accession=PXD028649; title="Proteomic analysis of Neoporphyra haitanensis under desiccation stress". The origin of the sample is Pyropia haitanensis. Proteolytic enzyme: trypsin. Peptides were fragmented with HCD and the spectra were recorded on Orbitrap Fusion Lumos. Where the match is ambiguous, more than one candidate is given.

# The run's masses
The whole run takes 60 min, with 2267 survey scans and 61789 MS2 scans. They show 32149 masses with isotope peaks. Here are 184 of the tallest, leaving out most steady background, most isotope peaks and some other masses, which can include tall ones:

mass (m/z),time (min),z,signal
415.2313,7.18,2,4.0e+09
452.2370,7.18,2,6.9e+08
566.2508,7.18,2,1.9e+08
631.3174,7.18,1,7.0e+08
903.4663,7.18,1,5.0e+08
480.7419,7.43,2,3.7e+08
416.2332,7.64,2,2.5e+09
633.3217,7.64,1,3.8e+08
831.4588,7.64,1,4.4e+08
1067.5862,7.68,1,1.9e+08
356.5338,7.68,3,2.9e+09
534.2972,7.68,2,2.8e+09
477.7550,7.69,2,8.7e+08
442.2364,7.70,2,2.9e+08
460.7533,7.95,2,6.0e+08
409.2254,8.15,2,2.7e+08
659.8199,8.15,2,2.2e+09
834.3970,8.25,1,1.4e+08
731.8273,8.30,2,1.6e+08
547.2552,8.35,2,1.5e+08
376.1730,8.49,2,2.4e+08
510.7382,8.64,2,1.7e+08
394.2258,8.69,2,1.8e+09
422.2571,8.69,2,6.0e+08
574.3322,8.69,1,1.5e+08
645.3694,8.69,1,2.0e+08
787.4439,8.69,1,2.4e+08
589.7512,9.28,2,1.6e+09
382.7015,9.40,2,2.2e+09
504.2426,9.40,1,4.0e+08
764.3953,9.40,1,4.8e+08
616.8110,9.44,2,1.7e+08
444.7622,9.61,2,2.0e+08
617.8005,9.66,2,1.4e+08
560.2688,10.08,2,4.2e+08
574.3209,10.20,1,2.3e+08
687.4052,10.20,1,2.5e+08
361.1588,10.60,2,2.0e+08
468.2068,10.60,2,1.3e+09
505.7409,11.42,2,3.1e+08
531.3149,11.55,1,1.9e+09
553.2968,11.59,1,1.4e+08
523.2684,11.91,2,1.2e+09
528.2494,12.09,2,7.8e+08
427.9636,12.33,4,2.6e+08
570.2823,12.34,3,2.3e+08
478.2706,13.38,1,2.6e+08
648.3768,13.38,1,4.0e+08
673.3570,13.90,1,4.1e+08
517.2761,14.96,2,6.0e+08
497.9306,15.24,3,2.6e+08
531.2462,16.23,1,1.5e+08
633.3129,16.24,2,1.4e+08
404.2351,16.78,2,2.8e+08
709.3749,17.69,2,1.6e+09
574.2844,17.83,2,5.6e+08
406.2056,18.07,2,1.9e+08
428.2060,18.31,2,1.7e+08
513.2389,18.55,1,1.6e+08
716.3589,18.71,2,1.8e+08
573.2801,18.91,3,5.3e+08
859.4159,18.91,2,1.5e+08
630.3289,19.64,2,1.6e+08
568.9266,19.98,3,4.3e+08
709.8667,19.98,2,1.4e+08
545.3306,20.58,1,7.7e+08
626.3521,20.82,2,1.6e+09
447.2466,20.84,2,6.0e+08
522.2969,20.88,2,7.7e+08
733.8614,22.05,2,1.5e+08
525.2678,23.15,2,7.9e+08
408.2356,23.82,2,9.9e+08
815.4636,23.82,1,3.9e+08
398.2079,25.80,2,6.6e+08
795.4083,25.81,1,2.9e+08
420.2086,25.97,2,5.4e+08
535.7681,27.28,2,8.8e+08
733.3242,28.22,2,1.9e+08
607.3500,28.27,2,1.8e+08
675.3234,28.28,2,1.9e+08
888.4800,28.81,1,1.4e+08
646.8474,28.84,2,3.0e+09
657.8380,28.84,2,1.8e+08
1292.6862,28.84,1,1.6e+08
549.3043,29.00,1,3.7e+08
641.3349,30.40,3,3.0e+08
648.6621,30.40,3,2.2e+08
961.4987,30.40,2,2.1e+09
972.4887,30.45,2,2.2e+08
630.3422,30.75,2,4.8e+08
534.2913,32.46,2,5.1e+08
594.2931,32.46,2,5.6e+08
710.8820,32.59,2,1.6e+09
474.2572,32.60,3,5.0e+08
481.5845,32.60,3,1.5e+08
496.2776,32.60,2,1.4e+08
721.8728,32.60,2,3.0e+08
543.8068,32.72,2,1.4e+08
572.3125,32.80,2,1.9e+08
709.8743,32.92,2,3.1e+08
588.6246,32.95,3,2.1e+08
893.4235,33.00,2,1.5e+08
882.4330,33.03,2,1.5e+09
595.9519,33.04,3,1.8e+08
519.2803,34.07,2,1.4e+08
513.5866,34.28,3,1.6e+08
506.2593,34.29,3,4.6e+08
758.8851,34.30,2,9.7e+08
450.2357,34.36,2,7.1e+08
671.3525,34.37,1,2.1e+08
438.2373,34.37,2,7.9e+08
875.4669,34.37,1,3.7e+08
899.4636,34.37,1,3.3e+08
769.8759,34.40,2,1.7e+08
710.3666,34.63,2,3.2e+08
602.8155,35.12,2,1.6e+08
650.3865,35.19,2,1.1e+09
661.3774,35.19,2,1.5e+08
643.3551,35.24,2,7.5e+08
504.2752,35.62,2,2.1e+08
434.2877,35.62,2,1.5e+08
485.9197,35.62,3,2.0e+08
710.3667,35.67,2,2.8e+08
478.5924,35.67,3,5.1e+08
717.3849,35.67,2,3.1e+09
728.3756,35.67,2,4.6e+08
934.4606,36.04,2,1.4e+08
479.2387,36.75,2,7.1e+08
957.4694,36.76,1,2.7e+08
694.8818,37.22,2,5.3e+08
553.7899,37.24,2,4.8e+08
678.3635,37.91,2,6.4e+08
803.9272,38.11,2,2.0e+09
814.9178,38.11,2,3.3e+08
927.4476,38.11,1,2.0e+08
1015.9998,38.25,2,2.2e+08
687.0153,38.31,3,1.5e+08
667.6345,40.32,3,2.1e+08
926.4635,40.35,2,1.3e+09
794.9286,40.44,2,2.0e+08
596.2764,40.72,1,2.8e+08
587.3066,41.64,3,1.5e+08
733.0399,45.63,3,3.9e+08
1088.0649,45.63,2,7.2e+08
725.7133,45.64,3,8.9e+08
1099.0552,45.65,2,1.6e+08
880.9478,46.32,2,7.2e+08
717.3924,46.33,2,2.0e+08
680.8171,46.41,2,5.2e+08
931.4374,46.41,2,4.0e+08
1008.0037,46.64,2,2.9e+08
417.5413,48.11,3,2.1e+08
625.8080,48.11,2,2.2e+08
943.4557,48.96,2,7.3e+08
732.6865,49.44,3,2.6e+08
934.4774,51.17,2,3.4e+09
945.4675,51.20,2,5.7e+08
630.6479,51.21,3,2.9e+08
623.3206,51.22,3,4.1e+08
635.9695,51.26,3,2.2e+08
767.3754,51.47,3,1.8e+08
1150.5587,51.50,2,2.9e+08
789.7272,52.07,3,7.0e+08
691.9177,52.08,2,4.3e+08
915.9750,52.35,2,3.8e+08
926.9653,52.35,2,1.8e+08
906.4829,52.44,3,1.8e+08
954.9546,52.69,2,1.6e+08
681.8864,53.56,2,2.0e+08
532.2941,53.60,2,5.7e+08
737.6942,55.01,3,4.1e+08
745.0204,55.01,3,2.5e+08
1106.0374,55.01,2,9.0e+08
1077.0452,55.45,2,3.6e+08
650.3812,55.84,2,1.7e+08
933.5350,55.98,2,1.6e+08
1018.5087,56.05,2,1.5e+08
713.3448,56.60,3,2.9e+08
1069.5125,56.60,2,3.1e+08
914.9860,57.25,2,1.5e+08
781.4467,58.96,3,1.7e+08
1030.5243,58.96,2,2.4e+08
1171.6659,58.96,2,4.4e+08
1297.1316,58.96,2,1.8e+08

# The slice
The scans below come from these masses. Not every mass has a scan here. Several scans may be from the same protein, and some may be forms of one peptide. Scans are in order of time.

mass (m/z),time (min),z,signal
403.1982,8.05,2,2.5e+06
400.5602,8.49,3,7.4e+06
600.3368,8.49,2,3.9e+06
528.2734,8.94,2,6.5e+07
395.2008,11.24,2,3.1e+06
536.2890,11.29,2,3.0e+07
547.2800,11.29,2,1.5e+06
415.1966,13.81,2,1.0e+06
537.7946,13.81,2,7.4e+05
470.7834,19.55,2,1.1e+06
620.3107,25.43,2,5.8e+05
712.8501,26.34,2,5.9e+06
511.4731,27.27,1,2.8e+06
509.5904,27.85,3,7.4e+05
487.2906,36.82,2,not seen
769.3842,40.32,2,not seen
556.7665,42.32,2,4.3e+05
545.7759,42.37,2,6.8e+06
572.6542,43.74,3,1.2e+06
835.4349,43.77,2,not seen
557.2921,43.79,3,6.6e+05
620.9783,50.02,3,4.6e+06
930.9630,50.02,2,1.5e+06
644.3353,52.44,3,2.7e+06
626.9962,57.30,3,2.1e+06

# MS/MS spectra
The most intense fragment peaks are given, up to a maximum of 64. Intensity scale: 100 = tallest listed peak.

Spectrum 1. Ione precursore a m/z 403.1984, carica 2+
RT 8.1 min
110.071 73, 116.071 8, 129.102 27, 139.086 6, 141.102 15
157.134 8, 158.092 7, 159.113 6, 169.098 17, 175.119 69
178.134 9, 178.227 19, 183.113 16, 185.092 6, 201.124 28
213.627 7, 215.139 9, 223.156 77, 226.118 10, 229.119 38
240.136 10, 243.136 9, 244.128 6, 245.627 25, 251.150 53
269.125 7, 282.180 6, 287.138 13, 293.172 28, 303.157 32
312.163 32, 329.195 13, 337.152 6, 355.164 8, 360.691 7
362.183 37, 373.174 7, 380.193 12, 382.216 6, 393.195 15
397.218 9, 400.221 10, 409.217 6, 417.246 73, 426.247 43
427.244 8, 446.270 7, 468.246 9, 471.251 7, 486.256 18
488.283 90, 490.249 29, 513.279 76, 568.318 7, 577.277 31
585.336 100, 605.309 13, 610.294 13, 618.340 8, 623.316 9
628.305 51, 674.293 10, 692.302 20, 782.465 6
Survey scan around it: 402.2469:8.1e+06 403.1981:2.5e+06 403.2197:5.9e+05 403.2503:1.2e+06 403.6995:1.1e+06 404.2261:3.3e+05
Match: LDSPAM(ox)R
Reliability: 98%
Peak labels:
ion	m/z
y1-NH3	158.092
y1	175.119
a2	201.124
y4-CH4SO++	213.627
b2	229.119
y4++	245.627
y3-CH4SO	329.195
y3	393.195
y4-CH4SO	426.247
y4	490.249
y5-CH4SO	513.279
y5	577.277
y6-CH4SO	628.305
y6-H2O	674.293
y6	692.302

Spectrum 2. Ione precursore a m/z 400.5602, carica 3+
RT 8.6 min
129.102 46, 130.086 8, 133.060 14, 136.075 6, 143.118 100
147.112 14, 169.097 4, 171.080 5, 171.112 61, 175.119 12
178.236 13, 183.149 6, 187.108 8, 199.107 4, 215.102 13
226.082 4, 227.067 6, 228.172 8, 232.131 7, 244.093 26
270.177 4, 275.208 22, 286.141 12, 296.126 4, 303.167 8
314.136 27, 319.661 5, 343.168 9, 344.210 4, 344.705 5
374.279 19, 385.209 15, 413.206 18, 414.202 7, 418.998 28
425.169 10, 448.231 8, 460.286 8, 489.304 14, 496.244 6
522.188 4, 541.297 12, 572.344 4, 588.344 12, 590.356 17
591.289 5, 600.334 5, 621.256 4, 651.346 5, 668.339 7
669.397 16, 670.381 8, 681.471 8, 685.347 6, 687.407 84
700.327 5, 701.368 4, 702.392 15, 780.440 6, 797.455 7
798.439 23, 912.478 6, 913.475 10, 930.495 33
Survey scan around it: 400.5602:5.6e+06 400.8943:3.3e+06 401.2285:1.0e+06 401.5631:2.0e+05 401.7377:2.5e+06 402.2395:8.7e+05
Match: VAVDQPTDVKK
Reliability: 99%
Peak labels:
ion	m/z
y1-H2O	129.102
y1-NH3	130.086
a2	143.118
y1	147.112
b2	171.112
internal-VD-CO	187.108
internal-PT	199.107
internal-VD	215.102
internal-VK	228.172
internal-DQ	244.093
b3	270.177
y2	275.208
internal-AVD	286.141
internal-PTD-H2O	296.126
internal-PTD	314.136
y6++	344.210
y3	374.279
b4	385.209
internal-PTDV	413.206
internal-AVDQ	414.202
y4	489.304
b5-NH3	496.244
internal-PTDVK	541.297
y5-H2O	572.344
y5	590.356
precursor++	600.334
y6-H2O	669.397
y6-NH3	670.381
y6	687.407
y7-H2O	797.455
y7-NH3	798.439
y8-H2O	912.478
y8-NH3	913.475
y8	930.495

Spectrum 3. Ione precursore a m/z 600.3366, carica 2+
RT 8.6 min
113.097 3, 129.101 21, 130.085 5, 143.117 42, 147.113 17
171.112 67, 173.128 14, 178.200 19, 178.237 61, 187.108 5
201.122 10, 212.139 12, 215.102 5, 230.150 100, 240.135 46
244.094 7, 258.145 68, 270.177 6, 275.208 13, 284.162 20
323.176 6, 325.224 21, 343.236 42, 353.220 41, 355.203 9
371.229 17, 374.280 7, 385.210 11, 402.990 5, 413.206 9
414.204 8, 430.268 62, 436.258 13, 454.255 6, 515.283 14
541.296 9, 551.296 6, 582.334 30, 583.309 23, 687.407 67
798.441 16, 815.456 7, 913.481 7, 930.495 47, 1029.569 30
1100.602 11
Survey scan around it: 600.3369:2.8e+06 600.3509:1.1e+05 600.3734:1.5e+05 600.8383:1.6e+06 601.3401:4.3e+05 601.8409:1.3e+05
Same neutral mass as scan 2, at another charge and at about the same time. Recurring here: scan 2's b2, b3, b4, y1, y2, y3, y6 and y8.
Match: VAVDQPTDVKK
Reliability: 99%
Peak labels:
ion	m/z
y1-H2O	129.101
y1-NH3	130.085
a2	143.117
y1	147.113
b2	171.112
b3	270.177
y2	275.208
y3	374.280
b4	385.210
internal-PTDV	413.206
y9++	515.283
internal-PTDVK	541.296
y6	687.407
y7-NH3	798.441
y7	815.456
y8	930.495
y9	1029.569
y10	1100.602

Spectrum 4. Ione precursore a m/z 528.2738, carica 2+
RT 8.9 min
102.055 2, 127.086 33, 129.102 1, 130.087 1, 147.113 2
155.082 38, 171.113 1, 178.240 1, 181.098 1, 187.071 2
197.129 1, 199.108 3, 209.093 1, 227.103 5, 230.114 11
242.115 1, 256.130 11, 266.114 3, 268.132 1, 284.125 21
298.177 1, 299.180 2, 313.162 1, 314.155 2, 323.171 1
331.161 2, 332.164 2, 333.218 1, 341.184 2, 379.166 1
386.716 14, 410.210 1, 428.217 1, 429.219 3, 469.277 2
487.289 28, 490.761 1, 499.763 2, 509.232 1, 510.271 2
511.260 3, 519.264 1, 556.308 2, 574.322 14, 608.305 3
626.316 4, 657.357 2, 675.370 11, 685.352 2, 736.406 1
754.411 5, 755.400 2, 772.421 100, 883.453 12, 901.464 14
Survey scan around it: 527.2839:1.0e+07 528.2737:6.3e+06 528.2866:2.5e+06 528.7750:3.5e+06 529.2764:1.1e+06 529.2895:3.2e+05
Match: not identified

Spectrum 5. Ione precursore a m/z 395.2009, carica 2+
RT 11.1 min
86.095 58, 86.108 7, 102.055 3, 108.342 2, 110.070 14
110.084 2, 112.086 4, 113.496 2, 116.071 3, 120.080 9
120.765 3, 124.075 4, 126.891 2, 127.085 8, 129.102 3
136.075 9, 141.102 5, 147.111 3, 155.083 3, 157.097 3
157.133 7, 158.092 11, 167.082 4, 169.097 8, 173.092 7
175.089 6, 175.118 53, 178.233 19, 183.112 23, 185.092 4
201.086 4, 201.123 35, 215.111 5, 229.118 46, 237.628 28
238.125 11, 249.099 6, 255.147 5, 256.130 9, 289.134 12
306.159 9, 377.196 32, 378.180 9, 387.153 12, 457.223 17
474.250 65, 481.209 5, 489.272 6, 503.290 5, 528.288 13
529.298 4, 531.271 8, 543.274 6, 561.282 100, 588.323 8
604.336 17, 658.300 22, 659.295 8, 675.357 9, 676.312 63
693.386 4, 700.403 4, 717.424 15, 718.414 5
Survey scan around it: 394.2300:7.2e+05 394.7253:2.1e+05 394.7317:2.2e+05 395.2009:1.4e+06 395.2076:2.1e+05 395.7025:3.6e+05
Against scan 1, this peptide measures about 16.00 Da lighter. Shared peaks include that scan's b2 and y1. Moved by the same mass, divided by the ion's charge: scan 1's y3 to 377.196, y4 to 474.250, y4++ to 237.628, y5 to 561.282, y6 to 676.312.
Match: LDSPAMR
Reliability: 99%
Peak labels:
ion	m/z
L/I immonium	86.095
R-NH3 immonium	112.086
internal-PA-CO	141.102
internal-SP-CO	157.097
y1-NH3	158.092
internal-SP-H2O	167.082
internal-PA	169.097
y1	175.118
internal-SP	185.092
a2	201.123
b2	229.118
y4++	237.628
internal-SPA	256.130
y2-NH3	289.134
y2	306.159
y3	377.196
y4-NH3	457.223
y4	474.250
y5-H2O	543.274
y5	561.282
y6-H2O	658.300
y6	676.312

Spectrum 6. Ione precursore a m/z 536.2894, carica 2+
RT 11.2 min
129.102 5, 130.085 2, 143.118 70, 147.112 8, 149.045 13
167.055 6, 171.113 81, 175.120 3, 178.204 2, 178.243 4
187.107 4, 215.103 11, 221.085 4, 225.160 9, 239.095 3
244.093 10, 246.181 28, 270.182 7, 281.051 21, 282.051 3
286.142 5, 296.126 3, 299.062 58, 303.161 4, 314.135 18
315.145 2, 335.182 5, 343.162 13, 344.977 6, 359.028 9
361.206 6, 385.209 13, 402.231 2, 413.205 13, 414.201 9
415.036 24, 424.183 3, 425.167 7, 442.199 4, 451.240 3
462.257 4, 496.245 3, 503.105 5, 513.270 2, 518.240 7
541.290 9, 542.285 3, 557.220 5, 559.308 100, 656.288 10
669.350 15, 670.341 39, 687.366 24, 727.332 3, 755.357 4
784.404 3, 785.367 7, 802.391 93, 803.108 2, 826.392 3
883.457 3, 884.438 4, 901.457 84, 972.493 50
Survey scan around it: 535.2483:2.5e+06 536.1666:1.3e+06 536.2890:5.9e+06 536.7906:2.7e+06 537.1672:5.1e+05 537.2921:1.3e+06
Against scan 3, the neutral mass is about 128.09 Da lighter. Recurring here: that scan's b2, b3, b4 and y1. Shifted by that mass: scan 3's y3 to 246.181 (y2 here), y6 to 559.308 (y5 here), y7 to 687.366 (y6 here), y8 to 802.391 (y7 here), y9 to 901.457 (y8 here).
Match: VAVDQPTDVK
Reliability: 99%
Peak labels:
ion	m/z
y1-H2O	129.102
y1-NH3	130.085
a2	143.118
y1	147.112
b2	171.113
internal-VD-CO	187.107
internal-VD	215.103
internal-DQ	244.093
y2	246.181
b3	270.182
internal-AVD	286.142
internal-PTD-H2O	296.126
internal-PTD	314.135
y6-H2O++	335.182
internal-VDQ	343.162
y3	361.206
b4	385.209
internal-PTDV	413.205
internal-AVDQ	414.201
y8++	451.240
y4	462.257
b5-NH3	496.245
b5	513.270
y5-H2O	541.290
y5-NH3	542.285
y5	559.308
y6-H2O	669.350
y6-NH3	670.341
y6	687.366
y7-NH3	785.367
y7	802.391
b8	826.392
y8-H2O	883.457
y8-NH3	884.438
y8	901.457
y9	972.493

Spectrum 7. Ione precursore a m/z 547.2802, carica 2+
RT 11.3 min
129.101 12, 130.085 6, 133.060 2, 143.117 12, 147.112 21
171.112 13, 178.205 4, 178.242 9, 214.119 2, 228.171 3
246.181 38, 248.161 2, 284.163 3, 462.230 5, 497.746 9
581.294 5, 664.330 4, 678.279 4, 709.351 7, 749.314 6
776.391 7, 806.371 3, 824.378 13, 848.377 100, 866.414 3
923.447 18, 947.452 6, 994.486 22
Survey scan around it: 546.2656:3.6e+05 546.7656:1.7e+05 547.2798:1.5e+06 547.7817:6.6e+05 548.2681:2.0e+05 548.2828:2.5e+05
Compared with scan 6, this peptide measures about 21.98 Da heavier. Recurring here: scan 6's b2, y1 and y2. Shifted by that mass: scan 6's b8 to 848.377, y5 to 581.294, y6 to 709.351, y7 to 824.378, y8 to 923.447.
Match: VAVDQPTDVK + a sodium ion in place of a proton (+21.982 Da) (site open)
Reliability: 90%
Peak labels:
ion	m/z
y1-H2O	129.101
y1-NH3	130.085
a2	143.117
y1	147.112
b2	171.112
y2-H2O	228.171
y2	246.181
y8++	462.230
y9++	497.746
y5	581.294
y6	709.351
y7-H2O	806.371
y7	824.378
b8	848.377
y8	923.447
b9	947.452
y9	994.486

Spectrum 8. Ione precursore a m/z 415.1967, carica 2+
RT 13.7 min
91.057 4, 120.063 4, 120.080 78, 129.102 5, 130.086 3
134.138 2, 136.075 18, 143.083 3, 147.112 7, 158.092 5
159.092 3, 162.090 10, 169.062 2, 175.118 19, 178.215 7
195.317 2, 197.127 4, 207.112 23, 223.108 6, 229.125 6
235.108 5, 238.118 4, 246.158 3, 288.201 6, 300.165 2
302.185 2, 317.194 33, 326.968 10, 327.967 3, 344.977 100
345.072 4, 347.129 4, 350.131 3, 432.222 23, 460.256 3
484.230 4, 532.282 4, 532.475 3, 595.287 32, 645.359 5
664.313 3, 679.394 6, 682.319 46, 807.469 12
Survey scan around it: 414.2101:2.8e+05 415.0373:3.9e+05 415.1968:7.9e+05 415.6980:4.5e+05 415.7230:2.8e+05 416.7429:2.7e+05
Match: FSYDAAR
Reliability: 99%
Peak labels:
ion	m/z
F immonium	120.080
Y immonium	136.075
internal-AA	143.083
y1-NH3	158.092
y1	175.118
a2	207.112
b2	235.108
y2	246.158
y3-NH3	300.165
y3	317.194
y4	432.222
y5	595.287
y6-H2O	664.313
y6	682.319

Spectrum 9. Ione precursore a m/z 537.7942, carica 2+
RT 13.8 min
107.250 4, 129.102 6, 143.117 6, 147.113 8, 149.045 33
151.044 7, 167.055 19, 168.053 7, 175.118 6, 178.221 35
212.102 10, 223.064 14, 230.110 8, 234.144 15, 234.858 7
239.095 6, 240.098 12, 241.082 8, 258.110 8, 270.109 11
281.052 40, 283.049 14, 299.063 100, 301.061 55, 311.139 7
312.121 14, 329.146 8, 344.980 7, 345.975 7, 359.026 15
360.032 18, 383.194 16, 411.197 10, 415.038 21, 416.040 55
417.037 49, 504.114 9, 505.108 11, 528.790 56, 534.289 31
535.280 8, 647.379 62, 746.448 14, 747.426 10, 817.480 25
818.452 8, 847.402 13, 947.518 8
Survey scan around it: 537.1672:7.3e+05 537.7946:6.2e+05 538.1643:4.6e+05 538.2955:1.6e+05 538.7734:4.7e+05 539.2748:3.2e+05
Match: QEAVLSAAASK
Reliability: 99%
Peak labels:
ion	m/z
y1-H2O	129.102
y1	147.113
y2	234.144
b2-H2O	240.098
b2-NH3	241.082
b2	258.110
b3-H2O	311.139
b3-NH3	312.121
b3	329.146
precursor-H2O++	528.790
y6	534.289
y7	647.379
y8	746.448
y9	817.480

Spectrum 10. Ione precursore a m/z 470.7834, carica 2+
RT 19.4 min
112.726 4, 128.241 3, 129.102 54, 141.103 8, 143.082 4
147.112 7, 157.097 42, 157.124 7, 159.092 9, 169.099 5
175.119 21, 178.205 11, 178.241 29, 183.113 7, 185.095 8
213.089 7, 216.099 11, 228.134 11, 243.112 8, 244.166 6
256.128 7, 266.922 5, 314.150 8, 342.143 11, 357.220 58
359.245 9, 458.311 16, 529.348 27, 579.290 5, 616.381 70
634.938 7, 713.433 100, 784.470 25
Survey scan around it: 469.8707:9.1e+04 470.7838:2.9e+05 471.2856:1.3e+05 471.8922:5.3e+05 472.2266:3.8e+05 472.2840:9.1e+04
Match: GVAPSAVAIR
Reliability: 99%
Peak labels:
ion	m/z
a2	129.102
internal-AP-CO	141.103
b2	157.097
internal-AP	169.099
y1	175.119
internal-PS	185.095
b3	228.134
y7++	357.220
y3	359.245
y4	458.311
y5	529.348
y6	616.381
y7	713.433
y8	784.470

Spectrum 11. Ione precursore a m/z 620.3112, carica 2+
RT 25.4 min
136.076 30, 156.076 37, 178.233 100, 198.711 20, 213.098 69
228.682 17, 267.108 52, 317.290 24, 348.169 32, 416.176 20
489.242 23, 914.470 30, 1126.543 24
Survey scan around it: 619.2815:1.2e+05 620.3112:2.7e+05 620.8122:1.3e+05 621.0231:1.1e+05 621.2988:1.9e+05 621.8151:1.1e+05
Match: HEVTLGNYIGH
Reliability: 90%
Peak labels:
ion	m/z
Y immonium	136.076
y1	156.076
y2	213.098
b2	267.108
b3-H2O	348.169
y4	489.242

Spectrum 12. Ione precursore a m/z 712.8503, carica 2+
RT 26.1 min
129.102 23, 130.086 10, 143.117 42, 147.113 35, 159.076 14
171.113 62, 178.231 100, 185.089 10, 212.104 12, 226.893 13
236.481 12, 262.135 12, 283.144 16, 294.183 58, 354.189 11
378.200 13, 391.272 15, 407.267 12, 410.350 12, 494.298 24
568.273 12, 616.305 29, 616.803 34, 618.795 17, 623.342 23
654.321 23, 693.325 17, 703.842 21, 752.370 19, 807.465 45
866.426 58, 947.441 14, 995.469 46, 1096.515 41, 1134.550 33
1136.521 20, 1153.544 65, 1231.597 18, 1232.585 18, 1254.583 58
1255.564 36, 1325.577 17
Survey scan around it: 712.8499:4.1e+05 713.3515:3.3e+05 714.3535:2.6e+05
Match: VATGTENEESIFK
Reliability: 99%
Peak labels:
ion	m/z
y1-H2O	129.102
y1-NH3	130.086
a2	143.117
y1	147.113
internal-TG	159.076
b2	171.113
y2	294.183
y3	407.267
y4	494.298
y10-H2O++	568.273
y11-H2O++	618.795
y5	623.342
precursor-H2O++	703.842
y7	866.426
y8	995.469
y9	1096.515
y10-NH3	1136.521
y10	1153.544
y11	1254.583

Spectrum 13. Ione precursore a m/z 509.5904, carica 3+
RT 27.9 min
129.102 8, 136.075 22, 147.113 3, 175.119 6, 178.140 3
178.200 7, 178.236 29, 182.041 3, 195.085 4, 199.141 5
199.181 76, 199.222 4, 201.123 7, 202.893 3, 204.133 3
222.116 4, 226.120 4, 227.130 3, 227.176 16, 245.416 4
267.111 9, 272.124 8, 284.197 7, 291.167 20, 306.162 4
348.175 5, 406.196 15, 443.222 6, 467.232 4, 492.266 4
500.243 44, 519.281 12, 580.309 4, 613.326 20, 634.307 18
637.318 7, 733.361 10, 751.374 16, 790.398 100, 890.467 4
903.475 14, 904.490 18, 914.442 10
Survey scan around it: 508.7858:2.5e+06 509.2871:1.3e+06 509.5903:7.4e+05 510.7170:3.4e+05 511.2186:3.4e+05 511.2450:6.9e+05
Against scan 11, this peptide measures about 287.14 Da heavier. Shared peaks include scan 11's b2. Shifted by that mass: scan 11's y1 to 443.222 (y3 here), y2 to 500.243 (y4 here).
Match: HEVTLGNYIGHMR
Reliability: 99%
Peak labels:
ion	m/z
Y immonium	136.075
y1	175.119
y3++	222.116
b2	267.111
y2	306.162
b3-H2O	348.175
y3	443.222
b4	467.232
y4	500.243
b5	580.309
y5	613.326
b6	637.318
b7-H2O	733.361
b7	751.374
b8	914.442
Likely interfering peptide: IIGVDIDSGK (2+, m/z 508.79): y1 147.113, b2 227.176, b3 284.197, y3 291.167, y4 406.196, y5 519.281, y6 634.307, y8 790.398

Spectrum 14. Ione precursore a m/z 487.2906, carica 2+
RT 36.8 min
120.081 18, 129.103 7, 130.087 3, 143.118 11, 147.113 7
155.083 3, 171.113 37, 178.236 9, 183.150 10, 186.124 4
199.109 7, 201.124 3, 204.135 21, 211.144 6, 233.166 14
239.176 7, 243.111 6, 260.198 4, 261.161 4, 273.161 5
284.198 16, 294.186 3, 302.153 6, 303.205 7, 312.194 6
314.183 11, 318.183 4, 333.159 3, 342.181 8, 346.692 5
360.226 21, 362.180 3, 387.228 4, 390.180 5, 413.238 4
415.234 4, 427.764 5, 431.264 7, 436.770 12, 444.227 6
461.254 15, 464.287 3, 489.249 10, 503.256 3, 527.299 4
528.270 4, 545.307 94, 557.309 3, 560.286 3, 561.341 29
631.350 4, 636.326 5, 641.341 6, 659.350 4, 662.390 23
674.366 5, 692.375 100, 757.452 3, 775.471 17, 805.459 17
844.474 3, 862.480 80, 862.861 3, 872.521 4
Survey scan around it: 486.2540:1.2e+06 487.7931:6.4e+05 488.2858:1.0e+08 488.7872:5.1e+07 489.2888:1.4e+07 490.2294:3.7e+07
Match: TPLTPGFLK
Reliability: 99%
Peak labels:
ion	m/z
F immonium	120.081
y1-H2O	129.103
y1-NH3	130.087
y1	147.113
a2	171.113
b2	199.109
y2	260.198
a3	284.198
b3-H2O	294.186
internal-PGF	302.153
b3	312.194
internal-GFL	318.183
b4	413.238
internal-PGFL	415.234
y8-H2O++	427.764
y8++	436.770
y4	464.287
y5	561.341
y6	662.390
y7	775.471
y8	872.521

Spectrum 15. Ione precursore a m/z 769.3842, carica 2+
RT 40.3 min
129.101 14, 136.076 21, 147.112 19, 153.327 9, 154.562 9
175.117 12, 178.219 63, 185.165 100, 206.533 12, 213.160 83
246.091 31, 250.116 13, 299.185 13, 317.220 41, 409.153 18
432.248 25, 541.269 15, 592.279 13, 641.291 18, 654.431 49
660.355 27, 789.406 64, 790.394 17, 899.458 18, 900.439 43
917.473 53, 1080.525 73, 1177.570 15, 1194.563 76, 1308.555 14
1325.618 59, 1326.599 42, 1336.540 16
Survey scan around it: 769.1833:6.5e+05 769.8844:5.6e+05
Match: VLMNYQEDLDGIK
Reliability: 99%
Peak labels:
ion	m/z
Y immonium	136.076
y1	147.112
a2	185.165
b2	213.160
internal-MN	246.091
y3	317.220
internal-MNY	409.153
y4	432.248
y6	660.355
y7	789.406
y8-H2O	899.458
y8-NH3	900.439
y8	917.473
y9	1080.525
y10	1194.563
y11-NH3	1308.555
y11	1325.618

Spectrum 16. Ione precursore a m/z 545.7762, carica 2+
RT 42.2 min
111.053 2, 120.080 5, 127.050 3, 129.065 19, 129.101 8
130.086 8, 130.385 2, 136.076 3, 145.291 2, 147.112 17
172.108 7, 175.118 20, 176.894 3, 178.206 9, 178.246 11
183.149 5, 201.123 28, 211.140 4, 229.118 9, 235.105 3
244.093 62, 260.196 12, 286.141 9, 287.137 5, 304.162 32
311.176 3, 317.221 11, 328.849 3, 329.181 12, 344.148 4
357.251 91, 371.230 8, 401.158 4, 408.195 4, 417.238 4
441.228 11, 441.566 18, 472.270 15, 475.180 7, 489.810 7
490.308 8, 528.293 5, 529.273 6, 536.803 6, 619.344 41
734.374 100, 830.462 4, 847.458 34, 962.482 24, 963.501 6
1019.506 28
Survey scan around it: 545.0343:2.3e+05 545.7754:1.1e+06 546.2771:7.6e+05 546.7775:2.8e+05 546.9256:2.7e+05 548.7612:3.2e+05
Match: AGDLDFDPLK
Reliability: 99%
Peak labels:
ion	m/z
F immonium	120.080
b2	129.065
y1-H2O	129.101
y1-NH3	130.086
y1	147.112
internal-DL-CO	201.123
internal-DL	229.118
b3	244.093
y2	260.196
internal-GDL	286.141
y3	357.251
y4	472.270
internal-DFDP	475.180
y5	619.344
y6	734.374
y7	847.458
y8	962.482
y9	1019.506

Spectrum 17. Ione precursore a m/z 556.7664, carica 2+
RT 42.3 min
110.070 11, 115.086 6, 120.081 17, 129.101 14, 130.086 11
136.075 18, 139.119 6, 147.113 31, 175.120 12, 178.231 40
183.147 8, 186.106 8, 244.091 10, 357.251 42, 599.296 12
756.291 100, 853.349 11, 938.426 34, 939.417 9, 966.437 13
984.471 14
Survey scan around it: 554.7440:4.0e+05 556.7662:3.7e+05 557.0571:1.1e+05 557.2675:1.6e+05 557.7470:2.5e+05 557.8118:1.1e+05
Relative to scan 16, this peptide measures about 21.98 Da heavier. The peaks in common include scan 16's b3, y1 and y3. Shifted by that mass: that scan's y8 to 984.471.
Match: AGDLDFDPLK + a sodium ion in place of a proton (+21.982 Da) (site open)
Reliability: 90%
Peak labels:
ion	m/z
F immonium	120.081
y1-H2O	129.101
y1-NH3	130.086
y1	147.113
b3	244.091
y3	357.251
b7	756.291
b8	853.349
a9	938.426
b9	966.437
y8	984.471

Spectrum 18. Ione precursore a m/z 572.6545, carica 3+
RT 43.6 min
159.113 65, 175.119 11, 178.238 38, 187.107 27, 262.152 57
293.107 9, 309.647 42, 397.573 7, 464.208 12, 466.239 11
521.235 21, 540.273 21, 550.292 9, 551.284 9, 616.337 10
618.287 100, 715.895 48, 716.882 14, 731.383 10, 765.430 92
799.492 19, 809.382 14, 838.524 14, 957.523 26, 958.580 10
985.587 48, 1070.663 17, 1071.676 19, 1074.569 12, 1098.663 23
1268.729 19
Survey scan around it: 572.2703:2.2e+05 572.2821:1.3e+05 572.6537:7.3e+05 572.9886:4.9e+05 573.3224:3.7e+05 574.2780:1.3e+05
Match: SVVSLRPVFLPGSDSR
Reliability: 99%
Peak labels:
ion	m/z
a2	159.113
y1	175.119
b2	187.107
y2	262.152
y6++	309.647
y4	464.208
y5	521.235
y6	618.287
y13++	715.895
y14++	765.430
b8	838.524
b9	985.587
y10	1074.569
b10	1098.663

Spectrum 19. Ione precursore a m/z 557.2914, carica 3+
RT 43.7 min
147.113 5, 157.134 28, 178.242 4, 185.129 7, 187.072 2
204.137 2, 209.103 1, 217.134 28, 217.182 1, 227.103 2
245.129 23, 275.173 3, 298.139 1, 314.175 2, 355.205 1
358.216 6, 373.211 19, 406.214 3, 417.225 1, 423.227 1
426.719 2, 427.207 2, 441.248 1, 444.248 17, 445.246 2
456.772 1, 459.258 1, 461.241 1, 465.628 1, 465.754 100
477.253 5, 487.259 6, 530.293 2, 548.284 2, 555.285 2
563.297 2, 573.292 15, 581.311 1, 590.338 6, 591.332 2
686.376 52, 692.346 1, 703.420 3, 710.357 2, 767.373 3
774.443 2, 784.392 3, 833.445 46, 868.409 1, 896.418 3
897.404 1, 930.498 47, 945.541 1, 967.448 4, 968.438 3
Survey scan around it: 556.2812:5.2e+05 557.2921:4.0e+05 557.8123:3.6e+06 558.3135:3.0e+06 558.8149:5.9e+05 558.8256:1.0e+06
Match: AHTLSAEGEALIAMAGK
Reliability: 90%
Peak labels:
ion	m/z
y1	147.113
y2	204.137
b2	209.103
y3	275.173
y4	406.214
b4	423.227
y5	477.253
b6-H2O	563.297
b6	581.311
y6	590.338
b7-H2O	692.346
y7	703.420
b7	710.357
b8	767.373
y8	774.443
b9	896.418
b10	967.448
Likely interfering peptide: AIPFLEAPEK (2+, m/z 557.81): b2 185.129, y3 373.211, y4 444.248, y5 573.292, y6 686.376, y7 833.445, y8 930.498

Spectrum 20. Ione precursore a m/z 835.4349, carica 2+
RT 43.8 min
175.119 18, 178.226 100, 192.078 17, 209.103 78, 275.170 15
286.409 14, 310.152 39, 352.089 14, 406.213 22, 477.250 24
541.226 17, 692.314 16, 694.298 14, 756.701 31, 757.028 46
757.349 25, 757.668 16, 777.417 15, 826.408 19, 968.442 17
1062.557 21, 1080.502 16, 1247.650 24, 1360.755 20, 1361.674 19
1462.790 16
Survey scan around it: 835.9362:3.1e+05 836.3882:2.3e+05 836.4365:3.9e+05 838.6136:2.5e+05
Same neutral mass as scan 19, in a different charge state and at about the same time. The peaks in common include that scan's b2, y3, y4 and y5.
Match: AHTLSAEGEALIAMAGK
Reliability: 90%
Peak labels:
ion	m/z
b2	209.103
y3	275.170
b3	310.152
y4	406.213
y5	477.250
y13	1247.650

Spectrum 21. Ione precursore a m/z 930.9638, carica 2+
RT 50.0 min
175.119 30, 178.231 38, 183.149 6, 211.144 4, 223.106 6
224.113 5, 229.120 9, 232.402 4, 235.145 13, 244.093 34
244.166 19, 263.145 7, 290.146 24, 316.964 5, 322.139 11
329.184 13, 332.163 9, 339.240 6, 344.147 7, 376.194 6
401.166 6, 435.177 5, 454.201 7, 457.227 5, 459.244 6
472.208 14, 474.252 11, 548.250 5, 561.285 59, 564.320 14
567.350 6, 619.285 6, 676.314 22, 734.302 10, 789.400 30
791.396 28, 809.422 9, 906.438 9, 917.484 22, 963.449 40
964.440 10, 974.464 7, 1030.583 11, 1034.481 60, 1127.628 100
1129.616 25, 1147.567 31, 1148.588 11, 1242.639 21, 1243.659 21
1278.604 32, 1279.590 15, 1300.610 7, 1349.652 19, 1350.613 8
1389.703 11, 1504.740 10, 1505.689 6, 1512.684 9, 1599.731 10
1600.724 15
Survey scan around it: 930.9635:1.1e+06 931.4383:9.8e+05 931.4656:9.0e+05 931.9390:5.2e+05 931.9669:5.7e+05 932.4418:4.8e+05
Compared with scan 16, the neutral mass is about 770.38 Da heavier. The peaks in common include that scan's b3. Shifted by that mass: scan 16's y1 to 917.484 (y8 here), y2 to 1030.583 (y9 here), y3 to 1127.628 (y10 here), y4 to 1242.639 (y11 here), y5 to 1389.703 (y12 here).
Match: AGDLDFDPLKLDSPAMR
Reliability: 99%
Peak labels:
ion	m/z
y1	175.119
internal-PL-CO	183.149
internal-PL	211.144
internal-DL	229.120
b3	244.093
internal-PLK	339.240
internal-DLD	344.147
internal-GDLD	401.166
b5-H2O	454.201
y4-NH3	457.227
y8++	459.244
b5	472.208
y4	474.252
y5	561.285
y10++	564.320
internal-PLKLD	567.350
y6	676.314
b7	734.302
y7	789.400
y14++	809.422
y8	917.484
y9	1030.583
y10	1127.628
y11	1242.639
y12	1389.703
y13	1504.740
Likely interfering peptide: YVSYAMIAGDSSVLDDR (2+, m/z 931.44): y2 290.146, y7 791.396, y10 1034.481, y11 1147.567, y12 1278.604, y15 1599.731

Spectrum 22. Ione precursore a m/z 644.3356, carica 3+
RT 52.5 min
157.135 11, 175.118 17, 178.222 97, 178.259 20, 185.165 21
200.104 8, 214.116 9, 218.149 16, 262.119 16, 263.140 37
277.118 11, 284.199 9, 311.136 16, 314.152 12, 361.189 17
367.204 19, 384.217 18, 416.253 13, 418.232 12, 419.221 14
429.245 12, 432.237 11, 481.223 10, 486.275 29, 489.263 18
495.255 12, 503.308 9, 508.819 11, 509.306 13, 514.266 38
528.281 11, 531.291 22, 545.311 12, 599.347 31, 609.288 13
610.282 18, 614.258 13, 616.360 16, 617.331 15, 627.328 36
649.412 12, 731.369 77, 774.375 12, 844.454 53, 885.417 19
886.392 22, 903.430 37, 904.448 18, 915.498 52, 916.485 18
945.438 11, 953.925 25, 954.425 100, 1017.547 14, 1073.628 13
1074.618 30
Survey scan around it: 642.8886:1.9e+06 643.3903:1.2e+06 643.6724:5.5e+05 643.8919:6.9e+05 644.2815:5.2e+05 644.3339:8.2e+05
Match: QAQLADFELAINQAAEAK
Reliability: 99%
Peak labels:
ion	m/z
b2	200.104
y2	218.149
b3-NH3	311.136
y4	418.232
y5	489.263
b5-NH3	495.255
b6-H2O	609.288
b6-NH3	610.282
y6	617.331
y7	731.369
b7	774.375
y8	844.454
b8-H2O	885.417
b8-NH3	886.392
b8	903.430
y9	915.498

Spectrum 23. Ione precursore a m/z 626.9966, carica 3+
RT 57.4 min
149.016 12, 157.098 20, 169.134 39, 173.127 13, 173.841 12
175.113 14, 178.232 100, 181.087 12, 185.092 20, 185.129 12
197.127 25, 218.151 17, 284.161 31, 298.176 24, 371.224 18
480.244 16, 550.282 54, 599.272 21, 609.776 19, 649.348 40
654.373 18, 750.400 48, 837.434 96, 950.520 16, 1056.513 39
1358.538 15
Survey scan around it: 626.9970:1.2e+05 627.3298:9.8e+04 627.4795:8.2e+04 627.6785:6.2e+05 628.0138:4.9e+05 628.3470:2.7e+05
Match: unknown
A peptide near this m/z would explain some peaks: TTLTAAISATLSTVGSTSAK (3+, m/z 627.68): y2 218.151, y6 550.282, y7 649.348, y8 750.400, y9 837.434, y10 950.520

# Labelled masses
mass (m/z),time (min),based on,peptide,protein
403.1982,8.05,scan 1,LDSPAM(ox)R,Uncharacterized protein (A0ACC3C6D4)
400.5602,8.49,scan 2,VAVDQPTDVKK,Uncharacterized protein (A0ACC3BHV6)
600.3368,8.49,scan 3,VAVDQPTDVKK,Uncharacterized protein (A0ACC3BHV6)
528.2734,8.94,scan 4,unlabelled,-
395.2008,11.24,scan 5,LDSPAMR,Uncharacterized protein (A0ACC3C6D4)
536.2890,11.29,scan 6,VAVDQPTDVK,Uncharacterized protein (A0ACC3BHV6)
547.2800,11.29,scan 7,"VAVDQPTDVK and a sodium ion in place of a proton (+21.982 Da), position not fixed by the fragments",Uncharacterized protein (A0ACC3BHV6)
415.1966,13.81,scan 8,FSYDAAR,Uncharacterized protein (A0ACC3C7U9)
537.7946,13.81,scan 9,QEAVLSAAASK,Uncharacterized protein (A0ACC3CIH6)
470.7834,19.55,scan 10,GVAPSAVAIR,Uncharacterized protein (A0ACC3BSN6)
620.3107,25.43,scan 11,HEVTLGNYIGH,Uncharacterized protein (A0ACC3C7U9)
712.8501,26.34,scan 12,VATGTENEESIFK,Uncharacterized protein (A0ACC3BYS5)
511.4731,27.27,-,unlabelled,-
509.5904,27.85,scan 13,HEVTLGNYIGHMR,Uncharacterized protein (A0ACC3C7U9)
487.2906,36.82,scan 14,TPLTPGFLK,Uncharacterized protein (A0ACC3C7U9)
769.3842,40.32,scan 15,VLMNYQEDLDGIK,Uncharacterized protein (A0ACC3C7U9)
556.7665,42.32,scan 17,AGDLDFDPLK with a sodium ion in place of a proton (+21.982 Da); the site is not settled,Uncharacterized protein (A0ACC3C6D4)
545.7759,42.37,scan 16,AGDLDFDPLK,Uncharacterized protein (A0ACC3C6D4)
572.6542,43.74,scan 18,SVVSLRPVFLPGSDSR,Uncharacterized protein (A0ACC3CIH6)
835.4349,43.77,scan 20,AHTLSAEGEALIAMAGK,Uncharacterized protein (A0ACC3C7U9)
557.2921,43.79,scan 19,AHTLSAEGEALIAMAGK,Uncharacterized protein (A0ACC3C7U9)
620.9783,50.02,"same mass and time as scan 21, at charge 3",AGDLDFDPLKLDSPAMR,Uncharacterized protein (A0ACC3C6D4)
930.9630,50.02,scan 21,AGDLDFDPLKLDSPAMR,Uncharacterized protein (A0ACC3C6D4)
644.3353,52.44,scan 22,QAQLADFELAINQAAEAK,Uncharacterized protein (A0ACC3C7U9)
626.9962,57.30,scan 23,unlabelled,-

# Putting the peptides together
- Scans 1, 5, 16, 17 and 21: 3 peptides of Uncharacterized protein (I4F81_008238, A0ACC3C6D4, Pyropia yezoensis). These scans cover residues 195-211 of its 247 residues.
- Scans 2, 3, 6 and 7: 2 peptides of Uncharacterized protein (I4F81_000079, A0ACC3BHV6, Pyropia yezoensis). These scans cover residues 87-97 of its 151 residues.
- Scans 8, 11, 13, 14, 15, 19, 20 and 22: 7 peptides of Uncharacterized protein (I4F81_008470, A0ACC3C7U9, Pyropia yezoensis). These scans cover residues 239-255, 285-297, 415-421, 473-485 and 559-585 of its 709 residues.
- Scans 9 and 18: 2 peptides of Uncharacterized protein (I4F81_012281, A0ACC3CIH6, Pyropia yezoensis). These scans cover residues 37-63 of its 413 residues.